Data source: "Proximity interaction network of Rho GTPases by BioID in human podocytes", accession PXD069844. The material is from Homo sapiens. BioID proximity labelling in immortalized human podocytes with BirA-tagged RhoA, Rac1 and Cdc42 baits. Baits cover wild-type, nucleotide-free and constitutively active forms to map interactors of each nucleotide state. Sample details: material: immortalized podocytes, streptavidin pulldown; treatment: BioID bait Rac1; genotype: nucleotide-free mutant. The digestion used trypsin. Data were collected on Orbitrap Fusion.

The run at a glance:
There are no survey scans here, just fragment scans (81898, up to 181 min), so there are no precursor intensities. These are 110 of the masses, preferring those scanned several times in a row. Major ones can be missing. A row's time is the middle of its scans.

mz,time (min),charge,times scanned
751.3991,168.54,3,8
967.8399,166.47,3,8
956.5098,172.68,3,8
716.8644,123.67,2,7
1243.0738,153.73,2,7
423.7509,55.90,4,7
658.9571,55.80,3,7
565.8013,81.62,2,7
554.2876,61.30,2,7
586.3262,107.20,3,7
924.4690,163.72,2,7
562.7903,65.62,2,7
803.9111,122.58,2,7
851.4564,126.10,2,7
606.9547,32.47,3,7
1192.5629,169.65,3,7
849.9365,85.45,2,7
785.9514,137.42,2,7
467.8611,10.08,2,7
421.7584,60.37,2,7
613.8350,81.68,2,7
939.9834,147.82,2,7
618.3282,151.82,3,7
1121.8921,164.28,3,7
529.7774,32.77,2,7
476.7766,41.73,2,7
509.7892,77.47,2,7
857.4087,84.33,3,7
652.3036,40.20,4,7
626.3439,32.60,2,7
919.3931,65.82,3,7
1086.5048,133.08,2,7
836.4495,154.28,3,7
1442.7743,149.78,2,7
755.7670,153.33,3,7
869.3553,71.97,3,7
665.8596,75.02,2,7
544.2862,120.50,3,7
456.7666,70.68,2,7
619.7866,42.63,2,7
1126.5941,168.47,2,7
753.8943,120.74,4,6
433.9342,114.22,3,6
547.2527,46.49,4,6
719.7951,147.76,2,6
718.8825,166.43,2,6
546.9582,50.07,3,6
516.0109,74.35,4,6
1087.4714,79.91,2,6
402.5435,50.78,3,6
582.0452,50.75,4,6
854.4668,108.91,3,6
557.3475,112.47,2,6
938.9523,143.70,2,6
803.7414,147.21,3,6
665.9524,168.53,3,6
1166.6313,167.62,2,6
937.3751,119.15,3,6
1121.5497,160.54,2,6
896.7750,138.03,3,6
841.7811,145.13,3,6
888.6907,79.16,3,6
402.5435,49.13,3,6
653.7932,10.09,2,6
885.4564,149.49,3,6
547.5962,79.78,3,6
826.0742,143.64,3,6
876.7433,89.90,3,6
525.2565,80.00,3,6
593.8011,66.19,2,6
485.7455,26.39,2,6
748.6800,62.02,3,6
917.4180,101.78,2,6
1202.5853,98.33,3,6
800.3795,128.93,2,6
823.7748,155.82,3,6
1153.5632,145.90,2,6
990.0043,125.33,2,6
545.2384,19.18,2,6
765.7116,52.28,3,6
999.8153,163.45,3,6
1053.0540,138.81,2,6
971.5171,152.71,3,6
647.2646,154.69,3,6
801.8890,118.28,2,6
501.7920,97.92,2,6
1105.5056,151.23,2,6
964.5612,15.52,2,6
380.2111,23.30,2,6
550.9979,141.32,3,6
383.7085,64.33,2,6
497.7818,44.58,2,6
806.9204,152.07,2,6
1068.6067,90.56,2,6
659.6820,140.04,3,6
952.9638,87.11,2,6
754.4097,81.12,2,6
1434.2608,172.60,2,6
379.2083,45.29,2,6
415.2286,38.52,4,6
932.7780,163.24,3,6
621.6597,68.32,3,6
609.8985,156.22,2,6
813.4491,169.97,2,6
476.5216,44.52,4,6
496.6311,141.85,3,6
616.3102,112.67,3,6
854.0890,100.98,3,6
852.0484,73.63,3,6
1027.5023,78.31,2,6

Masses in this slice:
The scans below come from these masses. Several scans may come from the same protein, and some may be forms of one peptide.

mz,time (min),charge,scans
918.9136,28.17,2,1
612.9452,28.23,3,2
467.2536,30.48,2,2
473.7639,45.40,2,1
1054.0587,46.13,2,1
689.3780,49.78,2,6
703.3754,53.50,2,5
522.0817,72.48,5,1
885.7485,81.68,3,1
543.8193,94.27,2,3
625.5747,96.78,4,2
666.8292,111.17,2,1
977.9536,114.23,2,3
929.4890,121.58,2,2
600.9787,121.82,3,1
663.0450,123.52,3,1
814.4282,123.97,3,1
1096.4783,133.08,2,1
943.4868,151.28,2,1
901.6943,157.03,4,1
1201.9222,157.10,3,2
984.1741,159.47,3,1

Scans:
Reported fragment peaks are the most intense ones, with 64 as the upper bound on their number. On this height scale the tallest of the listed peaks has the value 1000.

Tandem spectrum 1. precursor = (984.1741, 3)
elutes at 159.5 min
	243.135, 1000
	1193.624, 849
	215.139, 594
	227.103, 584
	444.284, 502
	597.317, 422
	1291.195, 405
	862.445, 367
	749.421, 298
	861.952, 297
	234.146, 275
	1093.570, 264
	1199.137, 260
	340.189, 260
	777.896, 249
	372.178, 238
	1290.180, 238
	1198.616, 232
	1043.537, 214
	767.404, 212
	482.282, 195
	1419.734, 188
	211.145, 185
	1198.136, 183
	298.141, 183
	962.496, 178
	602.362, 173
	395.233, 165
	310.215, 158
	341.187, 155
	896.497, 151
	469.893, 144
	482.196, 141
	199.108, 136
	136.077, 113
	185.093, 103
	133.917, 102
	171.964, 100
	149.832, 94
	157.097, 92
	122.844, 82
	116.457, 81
Peak identities: 243.135 = b2 | 1193.624 = y11 | 215.139 = a2 | 227.103 = int(EP) | 444.284 = y4 | 597.317 = y11++ | 862.445 = y16++ isotope | 749.421 = y7 | 861.952 = y16++ | 234.146 = y2 | 340.189 = int(LPE) | 777.896 = y14++ | 372.178 = b3 | 1290.180 = y24++ | 1043.537 = y19++ | 211.145 = int(PI) | 1198.136 = y22++ | 298.141 = int(PEA) | 602.362 = y6 | 395.233 = int(PSPI) | 310.215 = int(PIV) | 896.497 = y8 | 199.108 = int(TP) | 136.077 = imm Y | 185.093 = int(PS) | 157.097 = int(PS-CO)
Sequence: IEEPSPIVYSLPAPELPEAFFGTPISK plus a sodium ion in place of a proton (+21.982 Da), site not determined
Confidence: 40%
Not ruled out: something else - 60%

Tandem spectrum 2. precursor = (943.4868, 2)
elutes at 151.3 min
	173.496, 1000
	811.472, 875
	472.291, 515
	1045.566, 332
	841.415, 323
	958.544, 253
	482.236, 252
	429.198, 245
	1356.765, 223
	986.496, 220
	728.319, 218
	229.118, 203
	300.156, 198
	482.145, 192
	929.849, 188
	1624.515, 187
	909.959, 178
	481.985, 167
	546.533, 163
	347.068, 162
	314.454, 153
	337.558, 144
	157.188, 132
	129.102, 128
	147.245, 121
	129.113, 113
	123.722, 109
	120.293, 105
Peak identities: 811.472 = y7 | 472.291 = y4 | 1045.566 = y9 | 841.415 = b8 | 958.544 = y8 | 429.198 = b4 | 728.319 = b7 | 229.118 = b2 | 300.156 = b3 | 129.113 = imm R
Sequence: [+27.9949]-SLAEANNLSFPLEPLSR
Confidence: 80%
Not ruled out: S[+27.9949]LAEANNLSFPLEPLSR - 10%

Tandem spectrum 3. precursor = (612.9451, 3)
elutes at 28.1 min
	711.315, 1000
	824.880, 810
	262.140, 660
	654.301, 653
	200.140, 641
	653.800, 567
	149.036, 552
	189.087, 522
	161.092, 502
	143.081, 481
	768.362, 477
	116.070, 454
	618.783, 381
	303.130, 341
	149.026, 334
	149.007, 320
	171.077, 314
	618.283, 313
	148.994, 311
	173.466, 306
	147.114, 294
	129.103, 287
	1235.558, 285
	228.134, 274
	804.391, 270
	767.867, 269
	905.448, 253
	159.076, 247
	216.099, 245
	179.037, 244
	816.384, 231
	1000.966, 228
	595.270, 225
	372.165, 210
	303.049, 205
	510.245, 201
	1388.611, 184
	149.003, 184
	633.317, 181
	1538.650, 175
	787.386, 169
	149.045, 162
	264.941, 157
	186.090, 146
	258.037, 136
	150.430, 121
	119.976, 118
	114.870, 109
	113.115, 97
Peak identities: 711.315 = y13++ | 824.880 = y15++ | 262.140 = y2 | 654.301 = y12++ isotope | 200.140 = int(NL-CO) | 653.800 = y12++ | 189.087 = b2 | 161.092 = a2 | 618.783 = y11++ isotope | 303.130 = b3 | 171.077 = b2-H2O | 618.283 = y11++ | 147.114 = y1 | 129.103 = y1-H2O | 1235.558 = y11 | 228.134 = int(NL) | 804.391 = y7 | 905.448 = y8 | 159.076 = int(AS) | 216.099 = int(TN) | 510.245 = y9++
Sequence: STNLDASENTGNKQDDK
Confidence: 99%

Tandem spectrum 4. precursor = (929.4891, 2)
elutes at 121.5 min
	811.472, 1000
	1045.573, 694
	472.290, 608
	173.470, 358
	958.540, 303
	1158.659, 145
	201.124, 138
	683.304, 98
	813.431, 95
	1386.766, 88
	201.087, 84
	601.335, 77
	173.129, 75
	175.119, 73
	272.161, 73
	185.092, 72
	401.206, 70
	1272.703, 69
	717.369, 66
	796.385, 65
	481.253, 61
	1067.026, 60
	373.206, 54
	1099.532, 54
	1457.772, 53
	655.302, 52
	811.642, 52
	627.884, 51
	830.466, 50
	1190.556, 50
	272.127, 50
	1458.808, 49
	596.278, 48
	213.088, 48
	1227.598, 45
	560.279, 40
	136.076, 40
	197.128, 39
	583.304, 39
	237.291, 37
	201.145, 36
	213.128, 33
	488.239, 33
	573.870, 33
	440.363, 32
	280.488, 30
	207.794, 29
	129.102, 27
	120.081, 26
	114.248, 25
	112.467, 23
Peak identities: 811.472 = y7 | 1045.573 = y9 | 472.290 = y4 | 958.540 = y8 | 1158.659 = y10 | 201.124 = b2 | 683.304 = b7-NH3 | 201.087 = int(AE) | 601.335 = y5 | 173.129 = a2 | 175.119 = y1 | 272.161 = b3 | 401.206 = b4 | 1272.703 = y11 | 796.385 = b8-NH3 | 1457.772 = y13 | 272.127 = int(AEA) | 120.081 = imm F
Sequence: SLAEANNLSFPLEPLSR
Confidence: 99%

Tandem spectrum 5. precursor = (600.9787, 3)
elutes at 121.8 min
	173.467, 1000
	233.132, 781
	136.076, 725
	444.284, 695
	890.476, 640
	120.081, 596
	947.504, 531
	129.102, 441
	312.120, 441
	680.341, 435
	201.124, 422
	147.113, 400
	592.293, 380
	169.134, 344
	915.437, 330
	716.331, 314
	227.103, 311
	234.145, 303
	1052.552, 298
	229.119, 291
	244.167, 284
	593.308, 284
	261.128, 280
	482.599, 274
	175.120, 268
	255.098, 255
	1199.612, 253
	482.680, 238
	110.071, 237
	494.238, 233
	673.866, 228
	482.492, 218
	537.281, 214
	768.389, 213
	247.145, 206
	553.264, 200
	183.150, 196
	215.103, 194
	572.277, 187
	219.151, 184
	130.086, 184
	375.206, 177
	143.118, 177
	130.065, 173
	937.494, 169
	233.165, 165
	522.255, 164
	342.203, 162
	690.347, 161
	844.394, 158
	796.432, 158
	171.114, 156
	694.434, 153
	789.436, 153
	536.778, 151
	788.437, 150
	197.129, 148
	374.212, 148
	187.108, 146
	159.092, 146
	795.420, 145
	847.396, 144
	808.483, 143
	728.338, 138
Peak identities: 233.132 = a2 | 444.284 = y4 | 120.081 = imm F | 129.102 = y1-H2O | 147.113 = y1 | 234.145 = y2 | 1052.552 = y9 | 261.128 = b2 | 1199.612 = y10 | 110.071 = imm H | 494.238 = int(ENLH) | 130.086 = y1-NH3 | 937.494 = y8 | 342.203 = int(LLD) | 694.434 = y6 | 197.129 = b2-CH4SO | 374.212 = b3 | 808.483 = y7
Sequence: M[+15.9949]LLDIFDENLHPLSK
Confidence: 99%

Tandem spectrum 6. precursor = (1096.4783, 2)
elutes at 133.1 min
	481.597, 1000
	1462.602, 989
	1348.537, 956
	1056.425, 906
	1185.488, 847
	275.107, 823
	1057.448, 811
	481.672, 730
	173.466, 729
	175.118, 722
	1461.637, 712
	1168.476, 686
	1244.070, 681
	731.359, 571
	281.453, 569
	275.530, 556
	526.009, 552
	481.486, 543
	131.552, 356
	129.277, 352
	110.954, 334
Peak identities: 1348.537 = y10 | 1056.425 = y8 | 1185.488 = y9 | 275.107 = b2 | 175.118 = y1 | 1461.637 = y11
Sequence: C[+58.0055]LASGQILYEGLEYC[+58.0055]EER
Confidence: 90%

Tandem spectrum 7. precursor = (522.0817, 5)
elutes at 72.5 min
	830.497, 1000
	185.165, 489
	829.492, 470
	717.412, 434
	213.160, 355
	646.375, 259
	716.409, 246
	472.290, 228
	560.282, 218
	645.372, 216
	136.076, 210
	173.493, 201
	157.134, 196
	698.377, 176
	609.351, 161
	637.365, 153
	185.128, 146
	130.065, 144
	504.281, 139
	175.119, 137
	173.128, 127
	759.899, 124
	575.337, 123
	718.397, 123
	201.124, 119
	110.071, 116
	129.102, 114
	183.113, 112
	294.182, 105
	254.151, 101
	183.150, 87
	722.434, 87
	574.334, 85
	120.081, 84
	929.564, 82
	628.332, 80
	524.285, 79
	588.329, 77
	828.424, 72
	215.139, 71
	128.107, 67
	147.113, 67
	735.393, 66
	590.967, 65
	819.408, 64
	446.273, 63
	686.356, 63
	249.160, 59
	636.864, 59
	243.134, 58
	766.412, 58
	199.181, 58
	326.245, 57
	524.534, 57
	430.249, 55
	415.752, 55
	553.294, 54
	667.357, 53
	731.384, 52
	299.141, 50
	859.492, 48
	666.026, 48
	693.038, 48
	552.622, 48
Peak identities: 472.290 = y4 | 698.377 = y20+++ | 609.351 = y5 | 175.119 = y1 | 173.128 = a2 | 759.899 = b16++ | 575.337 = int(PIINH) | 201.124 = b2 | 110.071 = imm H | 183.113 = b2-H2O | 254.151 = b3-H2O | 722.434 = y6 | 628.332 = y18+++ | 828.424 = y16++ | 819.408 = y16-H2O++ | 430.249 = y7++ | 667.357 = y12++ | 731.384 = y14++ | 859.492 = y7 | 666.026 = y19+++ | 552.622 = y16+++
Sequence: VTAIEPIINHGGASASTQHLHPSLR
Confidence: 99%
Probable second peptide in the scan: IVLAAQAISR, charge 2, m/z 521.32; its peaks: 213.160 = b2 | 326.245 = b3 | 446.273 = y4 | 574.334 = y5 | 645.372 = y6 | 716.409 = y7 | 829.492 = y8

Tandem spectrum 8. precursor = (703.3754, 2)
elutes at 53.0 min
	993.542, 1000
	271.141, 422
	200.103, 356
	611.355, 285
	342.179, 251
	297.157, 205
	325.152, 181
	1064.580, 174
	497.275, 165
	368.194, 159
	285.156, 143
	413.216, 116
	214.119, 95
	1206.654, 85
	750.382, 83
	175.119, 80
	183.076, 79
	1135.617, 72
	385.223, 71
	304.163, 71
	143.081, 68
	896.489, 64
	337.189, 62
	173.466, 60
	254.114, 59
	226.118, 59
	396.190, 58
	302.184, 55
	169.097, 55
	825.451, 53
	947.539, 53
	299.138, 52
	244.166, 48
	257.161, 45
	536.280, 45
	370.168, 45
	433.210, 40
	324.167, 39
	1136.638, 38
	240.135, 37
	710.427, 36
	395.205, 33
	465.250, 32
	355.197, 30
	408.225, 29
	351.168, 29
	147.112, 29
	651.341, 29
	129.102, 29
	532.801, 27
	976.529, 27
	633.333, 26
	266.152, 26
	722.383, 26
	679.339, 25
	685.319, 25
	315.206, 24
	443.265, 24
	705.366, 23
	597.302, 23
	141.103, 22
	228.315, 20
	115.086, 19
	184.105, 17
Peak identities: 993.542 = y10 | 271.141 = b3 | 200.103 = b2 | 611.355 = y6 | 342.179 = b4 | 297.157 = int(PAQ) | 325.152 = b4-NH3 | 1064.580 = y11 | 497.275 = y10++ | 368.194 = int(PAQA) | 413.216 = b5 | 214.119 = int(AAA) | 1206.654 = y13 | 183.076 = b2-NH3 | 1135.617 = y12 | 385.223 = a5 | 143.081 = int(AA) | 896.489 = y9 | 254.114 = b3-NH3 | 396.190 = b5-NH3 | 169.097 = int(AP) | 825.451 = y8 | 244.166 = y2 | 324.167 = b4-H2O | 240.135 = int(AAP) | 710.427 = y7 | 395.205 = b5-H2O | 465.250 = int(PAQAP) | 147.112 = y1 | 129.102 = y1-H2O | 315.206 = y3 | 443.265 = y4 | 141.103 = int(AP-CO) | 115.086 = int(AA-CO)
Sequence: AQAAAPAS[+27.9949]VPAQAPK
Confidence: 90%

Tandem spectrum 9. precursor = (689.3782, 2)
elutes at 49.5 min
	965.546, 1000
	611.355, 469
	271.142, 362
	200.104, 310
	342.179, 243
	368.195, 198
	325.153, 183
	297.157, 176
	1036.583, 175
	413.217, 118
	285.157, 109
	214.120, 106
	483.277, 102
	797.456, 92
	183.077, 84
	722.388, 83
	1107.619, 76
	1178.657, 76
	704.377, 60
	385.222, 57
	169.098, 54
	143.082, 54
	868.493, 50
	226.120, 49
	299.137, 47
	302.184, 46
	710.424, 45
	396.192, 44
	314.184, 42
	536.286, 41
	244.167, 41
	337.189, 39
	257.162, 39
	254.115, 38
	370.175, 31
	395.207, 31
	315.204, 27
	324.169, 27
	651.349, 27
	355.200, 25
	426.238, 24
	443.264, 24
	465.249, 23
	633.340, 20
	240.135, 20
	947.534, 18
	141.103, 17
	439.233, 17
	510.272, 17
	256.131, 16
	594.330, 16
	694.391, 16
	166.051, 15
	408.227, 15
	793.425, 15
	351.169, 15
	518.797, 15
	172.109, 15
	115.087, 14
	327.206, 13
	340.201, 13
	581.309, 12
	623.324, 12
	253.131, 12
Relative to scan 8, the neutral mass is about 27.99 Da lighter. Recurring here: scan 8's b3, b4, b5, y2, y3, y4, y6 and y7. Shifted by that mass, divided by the ion's charge: that scan's y8 to 797.456, y9 to 868.493, y10 to 965.546, y10++ to 483.277, y11 to 1036.583.
Peak identities: 965.546 = y10 | 611.355 = y6 | 271.142 = b3 | 200.104 = b2 | 342.179 = b4 | 368.195 = int(PAQA) | 325.153 = b4-NH3 | 297.157 = int(PAQ) | 1036.583 = y11 | 413.217 = b5 | 214.120 = int(AAA) | 483.277 = y10++ | 797.456 = y8 | 183.077 = b2-NH3 | 1107.619 = y12 | 1178.657 = y13 | 385.222 = a5 | 169.098 = int(AP) | 143.082 = int(AA) | 868.493 = y9 | 710.424 = y7 | 396.192 = b5-NH3 | 314.184 = a4 | 244.167 = y2 | 254.115 = b3-NH3 | 395.207 = b5-H2O | 315.204 = y3 | 324.169 = b4-H2O | 355.200 = int(PASV) | 426.238 = y4-NH3 | 443.264 = y4 | 465.249 = int(PAQAP) | 240.135 = int(AAP) | 947.534 = y10-H2O | 141.103 = int(AP-CO) | 510.272 = b6 | 256.131 = int(PAS) | 594.330 = y6-NH3 | 518.797 = y11++ | 172.109 = a2 | 115.087 = int(AA-CO) | 581.309 = b7 | 253.131 = b3-H2O
Sequence: AQAAAPASVPAQAPK
Confidence: 99%

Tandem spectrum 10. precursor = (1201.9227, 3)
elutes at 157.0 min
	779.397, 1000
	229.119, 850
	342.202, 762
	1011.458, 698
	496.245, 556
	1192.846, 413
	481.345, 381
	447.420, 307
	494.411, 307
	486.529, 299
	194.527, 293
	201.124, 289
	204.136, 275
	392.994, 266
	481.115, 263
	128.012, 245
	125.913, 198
Peak identities: 779.397 = y7 | 229.119 = b2 | 342.202 = b3 | 1011.458 = y9 | 496.245 = y4 | 201.124 = a2 | 204.136 = y2
Sequence: DLLVAAEAFSELNHLSPVQGTEASLC[+58.0055]APSVYEGK
Confidence: 60%
Not ruled out: something else - 40%

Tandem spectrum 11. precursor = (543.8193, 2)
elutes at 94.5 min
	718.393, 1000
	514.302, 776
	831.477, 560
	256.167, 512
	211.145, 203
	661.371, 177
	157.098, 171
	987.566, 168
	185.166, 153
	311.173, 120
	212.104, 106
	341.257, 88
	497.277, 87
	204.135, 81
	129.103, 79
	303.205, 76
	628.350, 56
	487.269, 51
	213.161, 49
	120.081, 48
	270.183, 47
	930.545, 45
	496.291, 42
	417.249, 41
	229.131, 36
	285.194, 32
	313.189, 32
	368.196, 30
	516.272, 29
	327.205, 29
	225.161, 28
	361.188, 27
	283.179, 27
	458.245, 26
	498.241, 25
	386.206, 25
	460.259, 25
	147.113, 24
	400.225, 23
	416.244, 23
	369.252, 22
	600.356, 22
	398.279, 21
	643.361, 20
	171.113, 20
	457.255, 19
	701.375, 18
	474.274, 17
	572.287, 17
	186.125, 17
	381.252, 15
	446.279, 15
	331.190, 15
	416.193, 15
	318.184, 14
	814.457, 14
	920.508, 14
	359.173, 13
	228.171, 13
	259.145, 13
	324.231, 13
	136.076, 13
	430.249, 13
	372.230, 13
Peak identities: 718.393 = y7 | 514.302 = y5 | 831.477 = y8 | 256.167 = b3 | 661.371 = y6 | 157.098 = b2 | 987.566 = y10 | 185.166 = int(VI-CO) | 311.173 = int(PNV) | 212.104 = int(PN) | 341.257 = a4 | 497.277 = y5-NH3 | 204.135 = y2 | 129.103 = a2 | 303.205 = y3 | 213.161 = int(VI) | 120.081 = imm F | 270.183 = int(GVI) | 930.545 = y9 | 417.249 = y4 | 285.194 = y3-H2O | 368.196 = int(PNVG) | 327.205 = int(GVIG) | 458.245 = int(FPNV) | 147.113 = y1 | 400.225 = y4-NH3 | 416.244 = y8++ | 369.252 = b4 | 171.113 = int(IG) | 186.125 = y2-H2O | 331.190 = y6++ | 416.193 = int(GFPN) | 318.184 = int(IGF) | 814.457 = y8-NH3 | 359.173 = int(FPN) | 228.171 = a3
Sequence: VGVIGFPNVGK
Confidence: 99%

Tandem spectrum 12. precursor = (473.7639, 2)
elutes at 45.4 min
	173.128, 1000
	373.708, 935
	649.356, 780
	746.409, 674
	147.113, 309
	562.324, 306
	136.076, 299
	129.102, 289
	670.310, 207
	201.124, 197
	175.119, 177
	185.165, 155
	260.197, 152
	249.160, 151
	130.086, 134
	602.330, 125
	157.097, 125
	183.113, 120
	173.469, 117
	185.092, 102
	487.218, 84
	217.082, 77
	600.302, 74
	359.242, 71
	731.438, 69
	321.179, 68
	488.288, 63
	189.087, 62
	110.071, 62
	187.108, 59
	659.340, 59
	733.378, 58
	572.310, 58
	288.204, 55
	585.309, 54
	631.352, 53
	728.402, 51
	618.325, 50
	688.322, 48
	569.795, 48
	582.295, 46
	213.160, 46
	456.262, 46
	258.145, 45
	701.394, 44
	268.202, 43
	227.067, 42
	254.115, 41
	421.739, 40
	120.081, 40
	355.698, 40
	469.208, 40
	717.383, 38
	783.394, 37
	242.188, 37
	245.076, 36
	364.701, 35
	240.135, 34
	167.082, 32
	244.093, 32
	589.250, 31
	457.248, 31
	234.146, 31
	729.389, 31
Peak identities: 173.128 = a2 | 373.708 = y7++ | 649.356 = y6 | 746.409 = y7 | 147.113 = y1 | 562.324 = y5 | 129.102 = y1-H2O | 670.310 = b7-NH3 | 201.124 = b2 | 260.197 = y2 | 130.086 = y1-NH3 | 157.097 = int(PS-CO) | 183.113 = b2-H2O | 185.092 = int(PS) | 487.218 = int(PSSSQ) | 600.302 = int(PSSSQL) | 631.352 = y6-H2O | 728.402 = y7-H2O | 421.739 = y8-NH3++ | 783.394 = b8-NH3 | 242.188 = y2-H2O | 364.701 = y7-H2O++ | 167.082 = int(PS-H2O) | 729.389 = y7-NH3
Sequence: SLPSSSQLK
Confidence: 98%

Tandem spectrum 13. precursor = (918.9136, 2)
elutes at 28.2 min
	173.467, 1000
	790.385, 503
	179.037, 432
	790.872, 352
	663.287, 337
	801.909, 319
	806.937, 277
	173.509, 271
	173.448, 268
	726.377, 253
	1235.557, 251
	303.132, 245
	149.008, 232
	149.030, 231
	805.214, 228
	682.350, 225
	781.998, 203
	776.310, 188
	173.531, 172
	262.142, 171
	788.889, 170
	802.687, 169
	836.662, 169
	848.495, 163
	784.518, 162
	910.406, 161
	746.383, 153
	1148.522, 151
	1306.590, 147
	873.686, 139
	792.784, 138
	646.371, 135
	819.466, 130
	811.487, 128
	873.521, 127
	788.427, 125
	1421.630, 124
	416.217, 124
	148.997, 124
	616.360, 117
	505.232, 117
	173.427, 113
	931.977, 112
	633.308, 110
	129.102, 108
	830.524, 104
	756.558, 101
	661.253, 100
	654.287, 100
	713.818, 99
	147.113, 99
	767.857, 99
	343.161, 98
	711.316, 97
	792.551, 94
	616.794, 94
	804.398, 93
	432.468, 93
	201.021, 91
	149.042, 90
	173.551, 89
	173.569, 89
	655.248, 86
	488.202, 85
The same neutral mass as scan 3, in a different charge state and at about the same time. Recurring here: that scan's b3, y1, y2, y7, y11 and y13++.
Peak identities: 1235.557 = y11 | 303.132 = b3 | 262.142 = y2 | 910.406 = p-NH3++ | 1148.522 = y10 | 1306.590 = y12 | 1421.630 = y13 | 416.217 = b4 | 505.232 = y4 | 129.102 = y1-H2O | 147.113 = y1 | 767.857 = y14++ | 711.316 = y13++ | 804.398 = y7 | 488.202 = y4-NH3
Sequence: STNLDASENTGNKQDDK
Confidence: 99%

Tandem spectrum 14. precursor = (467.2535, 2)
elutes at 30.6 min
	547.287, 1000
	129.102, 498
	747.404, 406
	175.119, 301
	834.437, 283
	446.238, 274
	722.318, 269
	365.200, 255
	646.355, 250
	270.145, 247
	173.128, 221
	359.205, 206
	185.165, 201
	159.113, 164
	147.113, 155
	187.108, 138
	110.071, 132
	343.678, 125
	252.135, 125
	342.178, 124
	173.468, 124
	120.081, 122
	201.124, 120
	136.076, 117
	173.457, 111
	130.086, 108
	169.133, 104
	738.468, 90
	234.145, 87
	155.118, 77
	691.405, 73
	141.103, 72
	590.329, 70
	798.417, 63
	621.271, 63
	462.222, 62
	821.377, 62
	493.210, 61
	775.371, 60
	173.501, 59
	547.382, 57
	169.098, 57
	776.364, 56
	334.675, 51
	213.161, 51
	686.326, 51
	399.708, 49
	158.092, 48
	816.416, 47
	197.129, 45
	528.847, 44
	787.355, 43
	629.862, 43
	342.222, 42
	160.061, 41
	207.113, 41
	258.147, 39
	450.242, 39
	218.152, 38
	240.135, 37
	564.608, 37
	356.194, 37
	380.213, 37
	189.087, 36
Peak identities: 547.287 = y5 | 747.404 = y7 | 175.119 = y1 | 834.437 = y8 | 446.238 = y4 | 365.200 = y7-H2O++ | 646.355 = y6 | 270.145 = b3-H2O | 173.128 = int(TV-CO) | 359.205 = y3 | 159.113 = a2 | 187.108 = b2 | 342.178 = y3-NH3 | 201.124 = int(TV) | 169.098 = b2-H2O | 158.092 = y1-NH3 | 189.087 = int(ST)
Sequence: VSTVTSPSR
Confidence: 99%

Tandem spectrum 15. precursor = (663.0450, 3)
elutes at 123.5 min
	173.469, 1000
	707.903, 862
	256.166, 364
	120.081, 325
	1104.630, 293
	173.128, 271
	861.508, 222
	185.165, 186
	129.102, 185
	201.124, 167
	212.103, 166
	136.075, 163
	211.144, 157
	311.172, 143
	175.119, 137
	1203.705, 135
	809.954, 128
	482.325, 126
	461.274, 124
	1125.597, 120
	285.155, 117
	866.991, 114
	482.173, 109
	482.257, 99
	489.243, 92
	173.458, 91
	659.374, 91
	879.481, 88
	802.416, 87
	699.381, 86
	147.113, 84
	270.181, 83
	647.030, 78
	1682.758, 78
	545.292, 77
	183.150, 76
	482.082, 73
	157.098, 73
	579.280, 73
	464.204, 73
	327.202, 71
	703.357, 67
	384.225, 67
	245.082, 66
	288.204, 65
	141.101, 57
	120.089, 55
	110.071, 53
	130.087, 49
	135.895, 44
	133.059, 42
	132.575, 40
Against scan 11, the neutral mass is about 900.49 Da heavier. Recurring here: that scan's b2, b3 and y1. Moved by the same mass: scan 11's y2 to 1104.630 (y10 here), y3 to 1203.705 (y11 here).
Peak identities: 707.903 = y13++ | 256.166 = b3 | 120.081 = imm F | 1104.630 = y10 | 861.508 = y8 | 129.102 = a2 | 311.172 = int(PNV) | 1203.705 = y11 | 809.954 = y15++ | 461.274 = y4 | 659.374 = y12++ | 699.381 = y13-NH3++ | 147.113 = y1 | 270.181 = int(GVI) | 157.098 = b2 | 327.202 = int(GVIG) | 130.087 = y1-NH3
Sequence: VGVIGFPNVGK[+58.0055]SSIINSLK
Confidence: 75%
Not ruled out: something else - 25%

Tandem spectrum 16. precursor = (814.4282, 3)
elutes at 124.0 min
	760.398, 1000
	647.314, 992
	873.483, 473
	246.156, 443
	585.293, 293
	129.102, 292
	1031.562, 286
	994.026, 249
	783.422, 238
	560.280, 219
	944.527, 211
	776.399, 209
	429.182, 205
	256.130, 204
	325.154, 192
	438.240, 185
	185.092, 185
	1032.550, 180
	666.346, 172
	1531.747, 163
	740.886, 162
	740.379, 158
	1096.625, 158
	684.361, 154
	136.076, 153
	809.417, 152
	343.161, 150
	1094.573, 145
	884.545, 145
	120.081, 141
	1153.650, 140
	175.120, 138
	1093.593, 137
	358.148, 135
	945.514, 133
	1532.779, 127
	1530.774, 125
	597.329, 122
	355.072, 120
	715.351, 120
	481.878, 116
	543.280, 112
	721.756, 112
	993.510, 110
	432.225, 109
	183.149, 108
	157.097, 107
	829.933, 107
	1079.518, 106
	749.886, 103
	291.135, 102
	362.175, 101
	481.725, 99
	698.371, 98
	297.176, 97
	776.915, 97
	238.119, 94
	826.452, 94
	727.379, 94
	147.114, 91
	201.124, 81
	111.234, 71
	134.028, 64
Peak identities: 760.398 = y7 | 647.314 = y6 | 873.483 = y8 | 246.156 = y2 | 585.293 = b6 | 1031.562 = y10 | 783.422 = b8 | 560.280 = y5 | 944.527 = y9 | 776.399 = b16-NH3++ | 429.182 = int(PMEA) | 256.130 = b3 | 325.154 = b4-H2O | 438.240 = b5-H2O | 185.092 = b2 | 1032.550 = b21-NH3++ | 666.346 = b7-H2O | 740.886 = b15-NH3++ | 740.379 = b15-H2O++ | 684.361 = b7 | 343.161 = b4 | 175.120 = y1 | 1093.593 = y21++ | 1530.774 = y15 | 597.329 = int(PASIEV) | 543.280 = y11-NH3++ | 993.510 = y19++ | 432.225 = y4 | 157.097 = a2 | 829.933 = y16++ | 238.119 = b3-H2O | 201.124 = int(SI)
Sequence: SPASIEVVKPMEAASAILSQADAR
Confidence: 99%

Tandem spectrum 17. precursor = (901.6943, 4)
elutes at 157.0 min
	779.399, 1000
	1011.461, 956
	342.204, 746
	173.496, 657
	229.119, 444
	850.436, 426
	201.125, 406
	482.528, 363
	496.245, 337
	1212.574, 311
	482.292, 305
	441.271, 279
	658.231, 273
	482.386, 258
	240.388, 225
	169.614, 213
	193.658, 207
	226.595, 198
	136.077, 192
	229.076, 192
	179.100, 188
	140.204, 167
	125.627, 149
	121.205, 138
Peak identities: 779.399 = y7 | 1011.461 = y9 | 342.204 = b3 | 229.119 = b2 | 850.436 = y8 | 201.125 = a2 | 496.245 = y4 | 441.271 = b4 | 136.077 = imm Y
Sequence: DLLVAAEAFSELNHLSPVQGTEASLC[+58.0055]APSVYEGK
Confidence: 60%
Not ruled out: something else - 40%

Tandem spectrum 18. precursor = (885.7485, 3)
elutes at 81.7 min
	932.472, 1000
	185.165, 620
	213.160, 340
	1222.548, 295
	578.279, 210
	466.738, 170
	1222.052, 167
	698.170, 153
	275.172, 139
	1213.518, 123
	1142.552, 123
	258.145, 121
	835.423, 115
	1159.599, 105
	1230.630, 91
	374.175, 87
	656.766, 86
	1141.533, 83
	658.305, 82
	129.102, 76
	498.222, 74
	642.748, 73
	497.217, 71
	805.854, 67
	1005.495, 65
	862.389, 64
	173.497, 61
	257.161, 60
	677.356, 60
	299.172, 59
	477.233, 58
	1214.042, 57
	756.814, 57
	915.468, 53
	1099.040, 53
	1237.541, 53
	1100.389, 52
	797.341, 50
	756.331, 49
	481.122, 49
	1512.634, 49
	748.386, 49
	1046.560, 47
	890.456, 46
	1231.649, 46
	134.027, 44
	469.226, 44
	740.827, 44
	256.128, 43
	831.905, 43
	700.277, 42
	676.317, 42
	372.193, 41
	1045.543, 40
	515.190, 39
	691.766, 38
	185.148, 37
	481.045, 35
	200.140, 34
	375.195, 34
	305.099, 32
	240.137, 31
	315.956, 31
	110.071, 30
Peak identities: 932.472 = y9 | 185.165 = a2 | 213.160 = b2 | 1222.548 = y23++ isotope | 578.279 = y5 | 466.738 = y9++ | 1222.052 = y23++ | 275.172 = y2 | 1213.518 = y23-NH3++ | 258.145 = y2-NH3 | 835.423 = y8 | 1159.599 = y11 | 1230.630 = y12 | 374.175 = b3 | 656.766 = b12++ | 1141.533 = y22++ | 129.102 = y1-H2O | 805.854 = b15++ | 862.389 = b16++ | 257.161 = y2-H2O | 677.356 = y6 | 299.172 = int(GQI) | 477.233 = y4 | 797.341 = b15-NH3++ | 748.386 = y7 | 890.456 = y17++ | 256.128 = int(PSA) | 372.193 = y3-H2O | 1045.543 = y10 | 110.071 = imm H
Sequence: LVC[+58.0055]SGENDNHGQIANLPSAVTSDQK
Confidence: 99%

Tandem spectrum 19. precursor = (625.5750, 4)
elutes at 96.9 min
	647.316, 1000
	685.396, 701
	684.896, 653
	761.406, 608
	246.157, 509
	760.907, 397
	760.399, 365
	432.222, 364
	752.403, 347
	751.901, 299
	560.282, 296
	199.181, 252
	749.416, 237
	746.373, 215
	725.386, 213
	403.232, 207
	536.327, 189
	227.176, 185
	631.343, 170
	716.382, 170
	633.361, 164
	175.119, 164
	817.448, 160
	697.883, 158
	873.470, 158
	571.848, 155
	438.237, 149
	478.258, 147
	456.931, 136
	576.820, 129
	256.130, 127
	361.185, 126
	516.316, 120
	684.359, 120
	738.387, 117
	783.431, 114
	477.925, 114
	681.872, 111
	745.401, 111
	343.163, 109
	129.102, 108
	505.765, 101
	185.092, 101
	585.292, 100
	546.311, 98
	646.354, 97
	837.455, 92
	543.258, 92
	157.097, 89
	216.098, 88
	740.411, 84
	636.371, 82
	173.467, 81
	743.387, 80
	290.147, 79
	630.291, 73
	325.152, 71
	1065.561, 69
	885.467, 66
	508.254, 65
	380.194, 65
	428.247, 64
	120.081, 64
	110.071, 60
Peak identities: no assignments
Sequence: unassigned

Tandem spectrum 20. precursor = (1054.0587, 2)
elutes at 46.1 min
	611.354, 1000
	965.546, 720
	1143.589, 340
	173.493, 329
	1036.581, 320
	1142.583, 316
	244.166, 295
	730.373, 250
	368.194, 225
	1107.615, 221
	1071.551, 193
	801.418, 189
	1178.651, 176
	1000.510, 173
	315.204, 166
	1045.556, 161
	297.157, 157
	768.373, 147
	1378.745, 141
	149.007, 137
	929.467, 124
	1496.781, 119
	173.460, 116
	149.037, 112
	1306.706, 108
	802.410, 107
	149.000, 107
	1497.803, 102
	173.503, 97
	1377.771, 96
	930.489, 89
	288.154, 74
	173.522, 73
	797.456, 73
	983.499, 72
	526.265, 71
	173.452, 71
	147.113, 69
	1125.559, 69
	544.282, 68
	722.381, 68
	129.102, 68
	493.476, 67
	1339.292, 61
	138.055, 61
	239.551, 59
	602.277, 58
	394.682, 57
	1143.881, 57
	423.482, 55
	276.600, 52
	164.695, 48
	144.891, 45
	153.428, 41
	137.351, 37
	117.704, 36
Compared with scan 9, the neutral mass is about 729.36 Da heavier. Recurring here: that scan's y2, y3, y6, y8, y10, y11, y12 and y13. Moved by the same mass: scan 9's b2 to 929.467 (b8 here), b3 to 1000.510 (b9 here), b4 to 1071.551 (b10 here), b5 to 1142.583 (b11 here).
Peak identities: 611.354 = y6 | 965.546 = y10 | 1143.589 = b11 isotope | 1036.581 = y11 | 1142.583 = b11 | 244.166 = y2 | 730.373 = b6 | 368.194 = int(PAQA) | 1107.615 = y12 | 1071.551 = b10 | 801.418 = b7 | 1178.651 = y13 | 1000.510 = b9 | 315.204 = y3 | 1045.556 = p-NH3++ | 297.157 = b3-H2O | 929.467 = b8 | 1496.781 = b15 | 1306.706 = y14 | 1377.771 = y15 | 288.154 = int(TK[+58.0055]) | 797.456 = y8 | 526.265 = b5-H2O | 147.113 = y1 | 1125.559 = b11-NH3 | 544.282 = b5 | 129.102 = y1-H2O
Sequence: AKDQTK[+58.0055]AQAAAPASVPAQAPK
Confidence: 75%
Not ruled out: something else - 25%

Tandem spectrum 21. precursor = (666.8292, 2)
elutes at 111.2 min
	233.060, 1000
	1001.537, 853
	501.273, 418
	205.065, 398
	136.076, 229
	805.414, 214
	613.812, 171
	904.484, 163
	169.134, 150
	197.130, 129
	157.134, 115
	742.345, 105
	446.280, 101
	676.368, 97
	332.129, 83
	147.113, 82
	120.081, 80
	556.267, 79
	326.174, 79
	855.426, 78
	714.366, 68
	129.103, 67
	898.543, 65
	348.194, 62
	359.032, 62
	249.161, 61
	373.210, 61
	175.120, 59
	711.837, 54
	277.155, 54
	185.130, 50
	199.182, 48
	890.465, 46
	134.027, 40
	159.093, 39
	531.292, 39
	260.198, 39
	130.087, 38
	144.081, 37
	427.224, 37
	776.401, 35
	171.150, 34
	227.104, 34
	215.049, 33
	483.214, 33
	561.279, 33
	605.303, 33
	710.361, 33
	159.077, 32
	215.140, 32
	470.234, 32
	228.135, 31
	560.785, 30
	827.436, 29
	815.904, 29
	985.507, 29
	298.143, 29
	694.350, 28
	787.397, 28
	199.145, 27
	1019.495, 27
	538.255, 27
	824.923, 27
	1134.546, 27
Peak identities: 233.060 = b2 | 1001.537 = y8 | 501.273 = y8++ | 205.065 = a2 | 805.414 = y6 | 904.484 = y7 | 169.134 = int(VP-CO) | 197.130 = int(VP) | 742.345 = int(PVETEW) | 446.280 = y3 | 676.368 = y5 | 332.129 = b3 | 147.113 = y1 | 556.267 = int(PVETE) | 326.174 = int(PVE) | 129.103 = y1-H2O | 134.027 = a1 | 159.093 = imm W | 260.198 = y2 | 130.087 = y1-NH3 | 427.224 = int(PVET) | 215.049 = b2-H2O | 787.397 = y6-H2O
Sequence: C[+58.0055]AVPVETEWLK
Confidence: 99%

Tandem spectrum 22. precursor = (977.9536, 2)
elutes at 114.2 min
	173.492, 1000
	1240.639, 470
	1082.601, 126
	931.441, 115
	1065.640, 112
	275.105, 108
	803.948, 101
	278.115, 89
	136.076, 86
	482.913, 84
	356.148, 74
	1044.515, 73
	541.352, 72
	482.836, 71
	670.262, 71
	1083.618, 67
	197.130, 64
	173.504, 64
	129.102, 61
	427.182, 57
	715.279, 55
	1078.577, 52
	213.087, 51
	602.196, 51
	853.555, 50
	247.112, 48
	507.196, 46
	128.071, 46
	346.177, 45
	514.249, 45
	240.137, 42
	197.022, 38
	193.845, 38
Peak identities: 1240.639 = y10 | 275.105 = b2 | 136.076 = imm Y | 1044.515 = y8 | 715.279 = b5 | 602.196 = int(C[+58.0055]YNY) | 247.112 = a2 | 346.177 = y3-NH3 | 514.249 = y8-NH3++
Sequence: LC[+58.0055]YNYPVIQNYYTSR
Confidence: 90%

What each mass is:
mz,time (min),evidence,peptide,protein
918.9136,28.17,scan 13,STNLDASENTGNKQDDK,AHCTF1
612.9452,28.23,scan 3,STNLDASENTGNKQDDK,AHCTF1
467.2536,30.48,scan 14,VSTVTSPSR,AHCTF1
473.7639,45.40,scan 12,SLPSSSQLK,AHCTF1
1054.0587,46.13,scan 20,AKDQTK[+58.0055]AQAAAPASVPAQAPK (uncertain),"RPL29, if the peptide is right"
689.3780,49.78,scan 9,AQAAAPASVPAQAPK,RPL29
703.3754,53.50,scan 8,AQAAAPAS[+27.9949]VPAQAPK,RPL29
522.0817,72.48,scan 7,VTAIEPIINHGGASASTQHLHPSLR,AHCTF1
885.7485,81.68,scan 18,LVC[+58.0055]SGENDNHGQIANLPSAVTSDQK,AHCTF1
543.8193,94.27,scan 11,VGVIGFPNVGK,GNL3
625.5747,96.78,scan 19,not assigned,-
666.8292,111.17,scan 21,C[+58.0055]AVPVETEWLK,AHCTF1
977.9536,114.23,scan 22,LC[+58.0055]YNYPVIQNYYTSR,AHCTF1
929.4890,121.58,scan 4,SLAEANNLSFPLEPLSR,CCNY
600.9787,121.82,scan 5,M[+15.9949]LLDIFDENLHPLSK,CCNY
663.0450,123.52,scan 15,VGVIGFPNVGK[+58.0055]SSIINSLK (uncertain),"GNL3, if the peptide is right"
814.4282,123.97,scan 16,SPASIEVVKPMEAASAILSQADAR,GNL3
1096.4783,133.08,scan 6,C[+58.0055]LASGQILYEGLEYC[+58.0055]EER,AHCTF1
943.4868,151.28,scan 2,[+27.9949]-SLAEANNLSFPLEPLSR (site uncertain),CCNY
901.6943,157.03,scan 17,DLLVAAEAFSELNHLSPVQGTEASLC[+58.0055]APSVYEGK (uncertain),"AHCTF1, if the peptide is right"
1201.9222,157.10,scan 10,DLLVAAEAFSELNHLSPVQGTEASLC[+58.0055]APSVYEGK (uncertain),"AHCTF1, if the peptide is right"
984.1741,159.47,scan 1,"IEEPSPIVYSLPAPELPEAFFGTPISK and a sodium ion in place of a proton (+21.982 Da), position not fixed by the fragments (only a guess)","AHCTF1, if the peptide is right"

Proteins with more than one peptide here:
- Scans 2, 4 and 5: 2 peptides of Cyclin-Y (CCNY, Q8ND76). These scans cover residues 140-154 and 280-296 of its 341 residues.
- Scans 3, 6, 7, 12, 13, 14, 18, 21 and 22: 8 peptides of Protein ELYS (AHCTF1, Q8WYP5). These scans cover residues 126-150, 313-330, 692-706, 1150-1158, 1261-1271, 1626-1650, 1893-1901 and 1908-1924 of its 2266 residues. Scans 1, 10 and 17 may belong here too.
- Scans 11 and 16: 2 peptides of Guanine nucleotide-binding protein-like 3 (GNL3, Q9BVP2). These scans cover residues 257-267 and 324-347 of its 549 residues. Scan 15 may belong here too.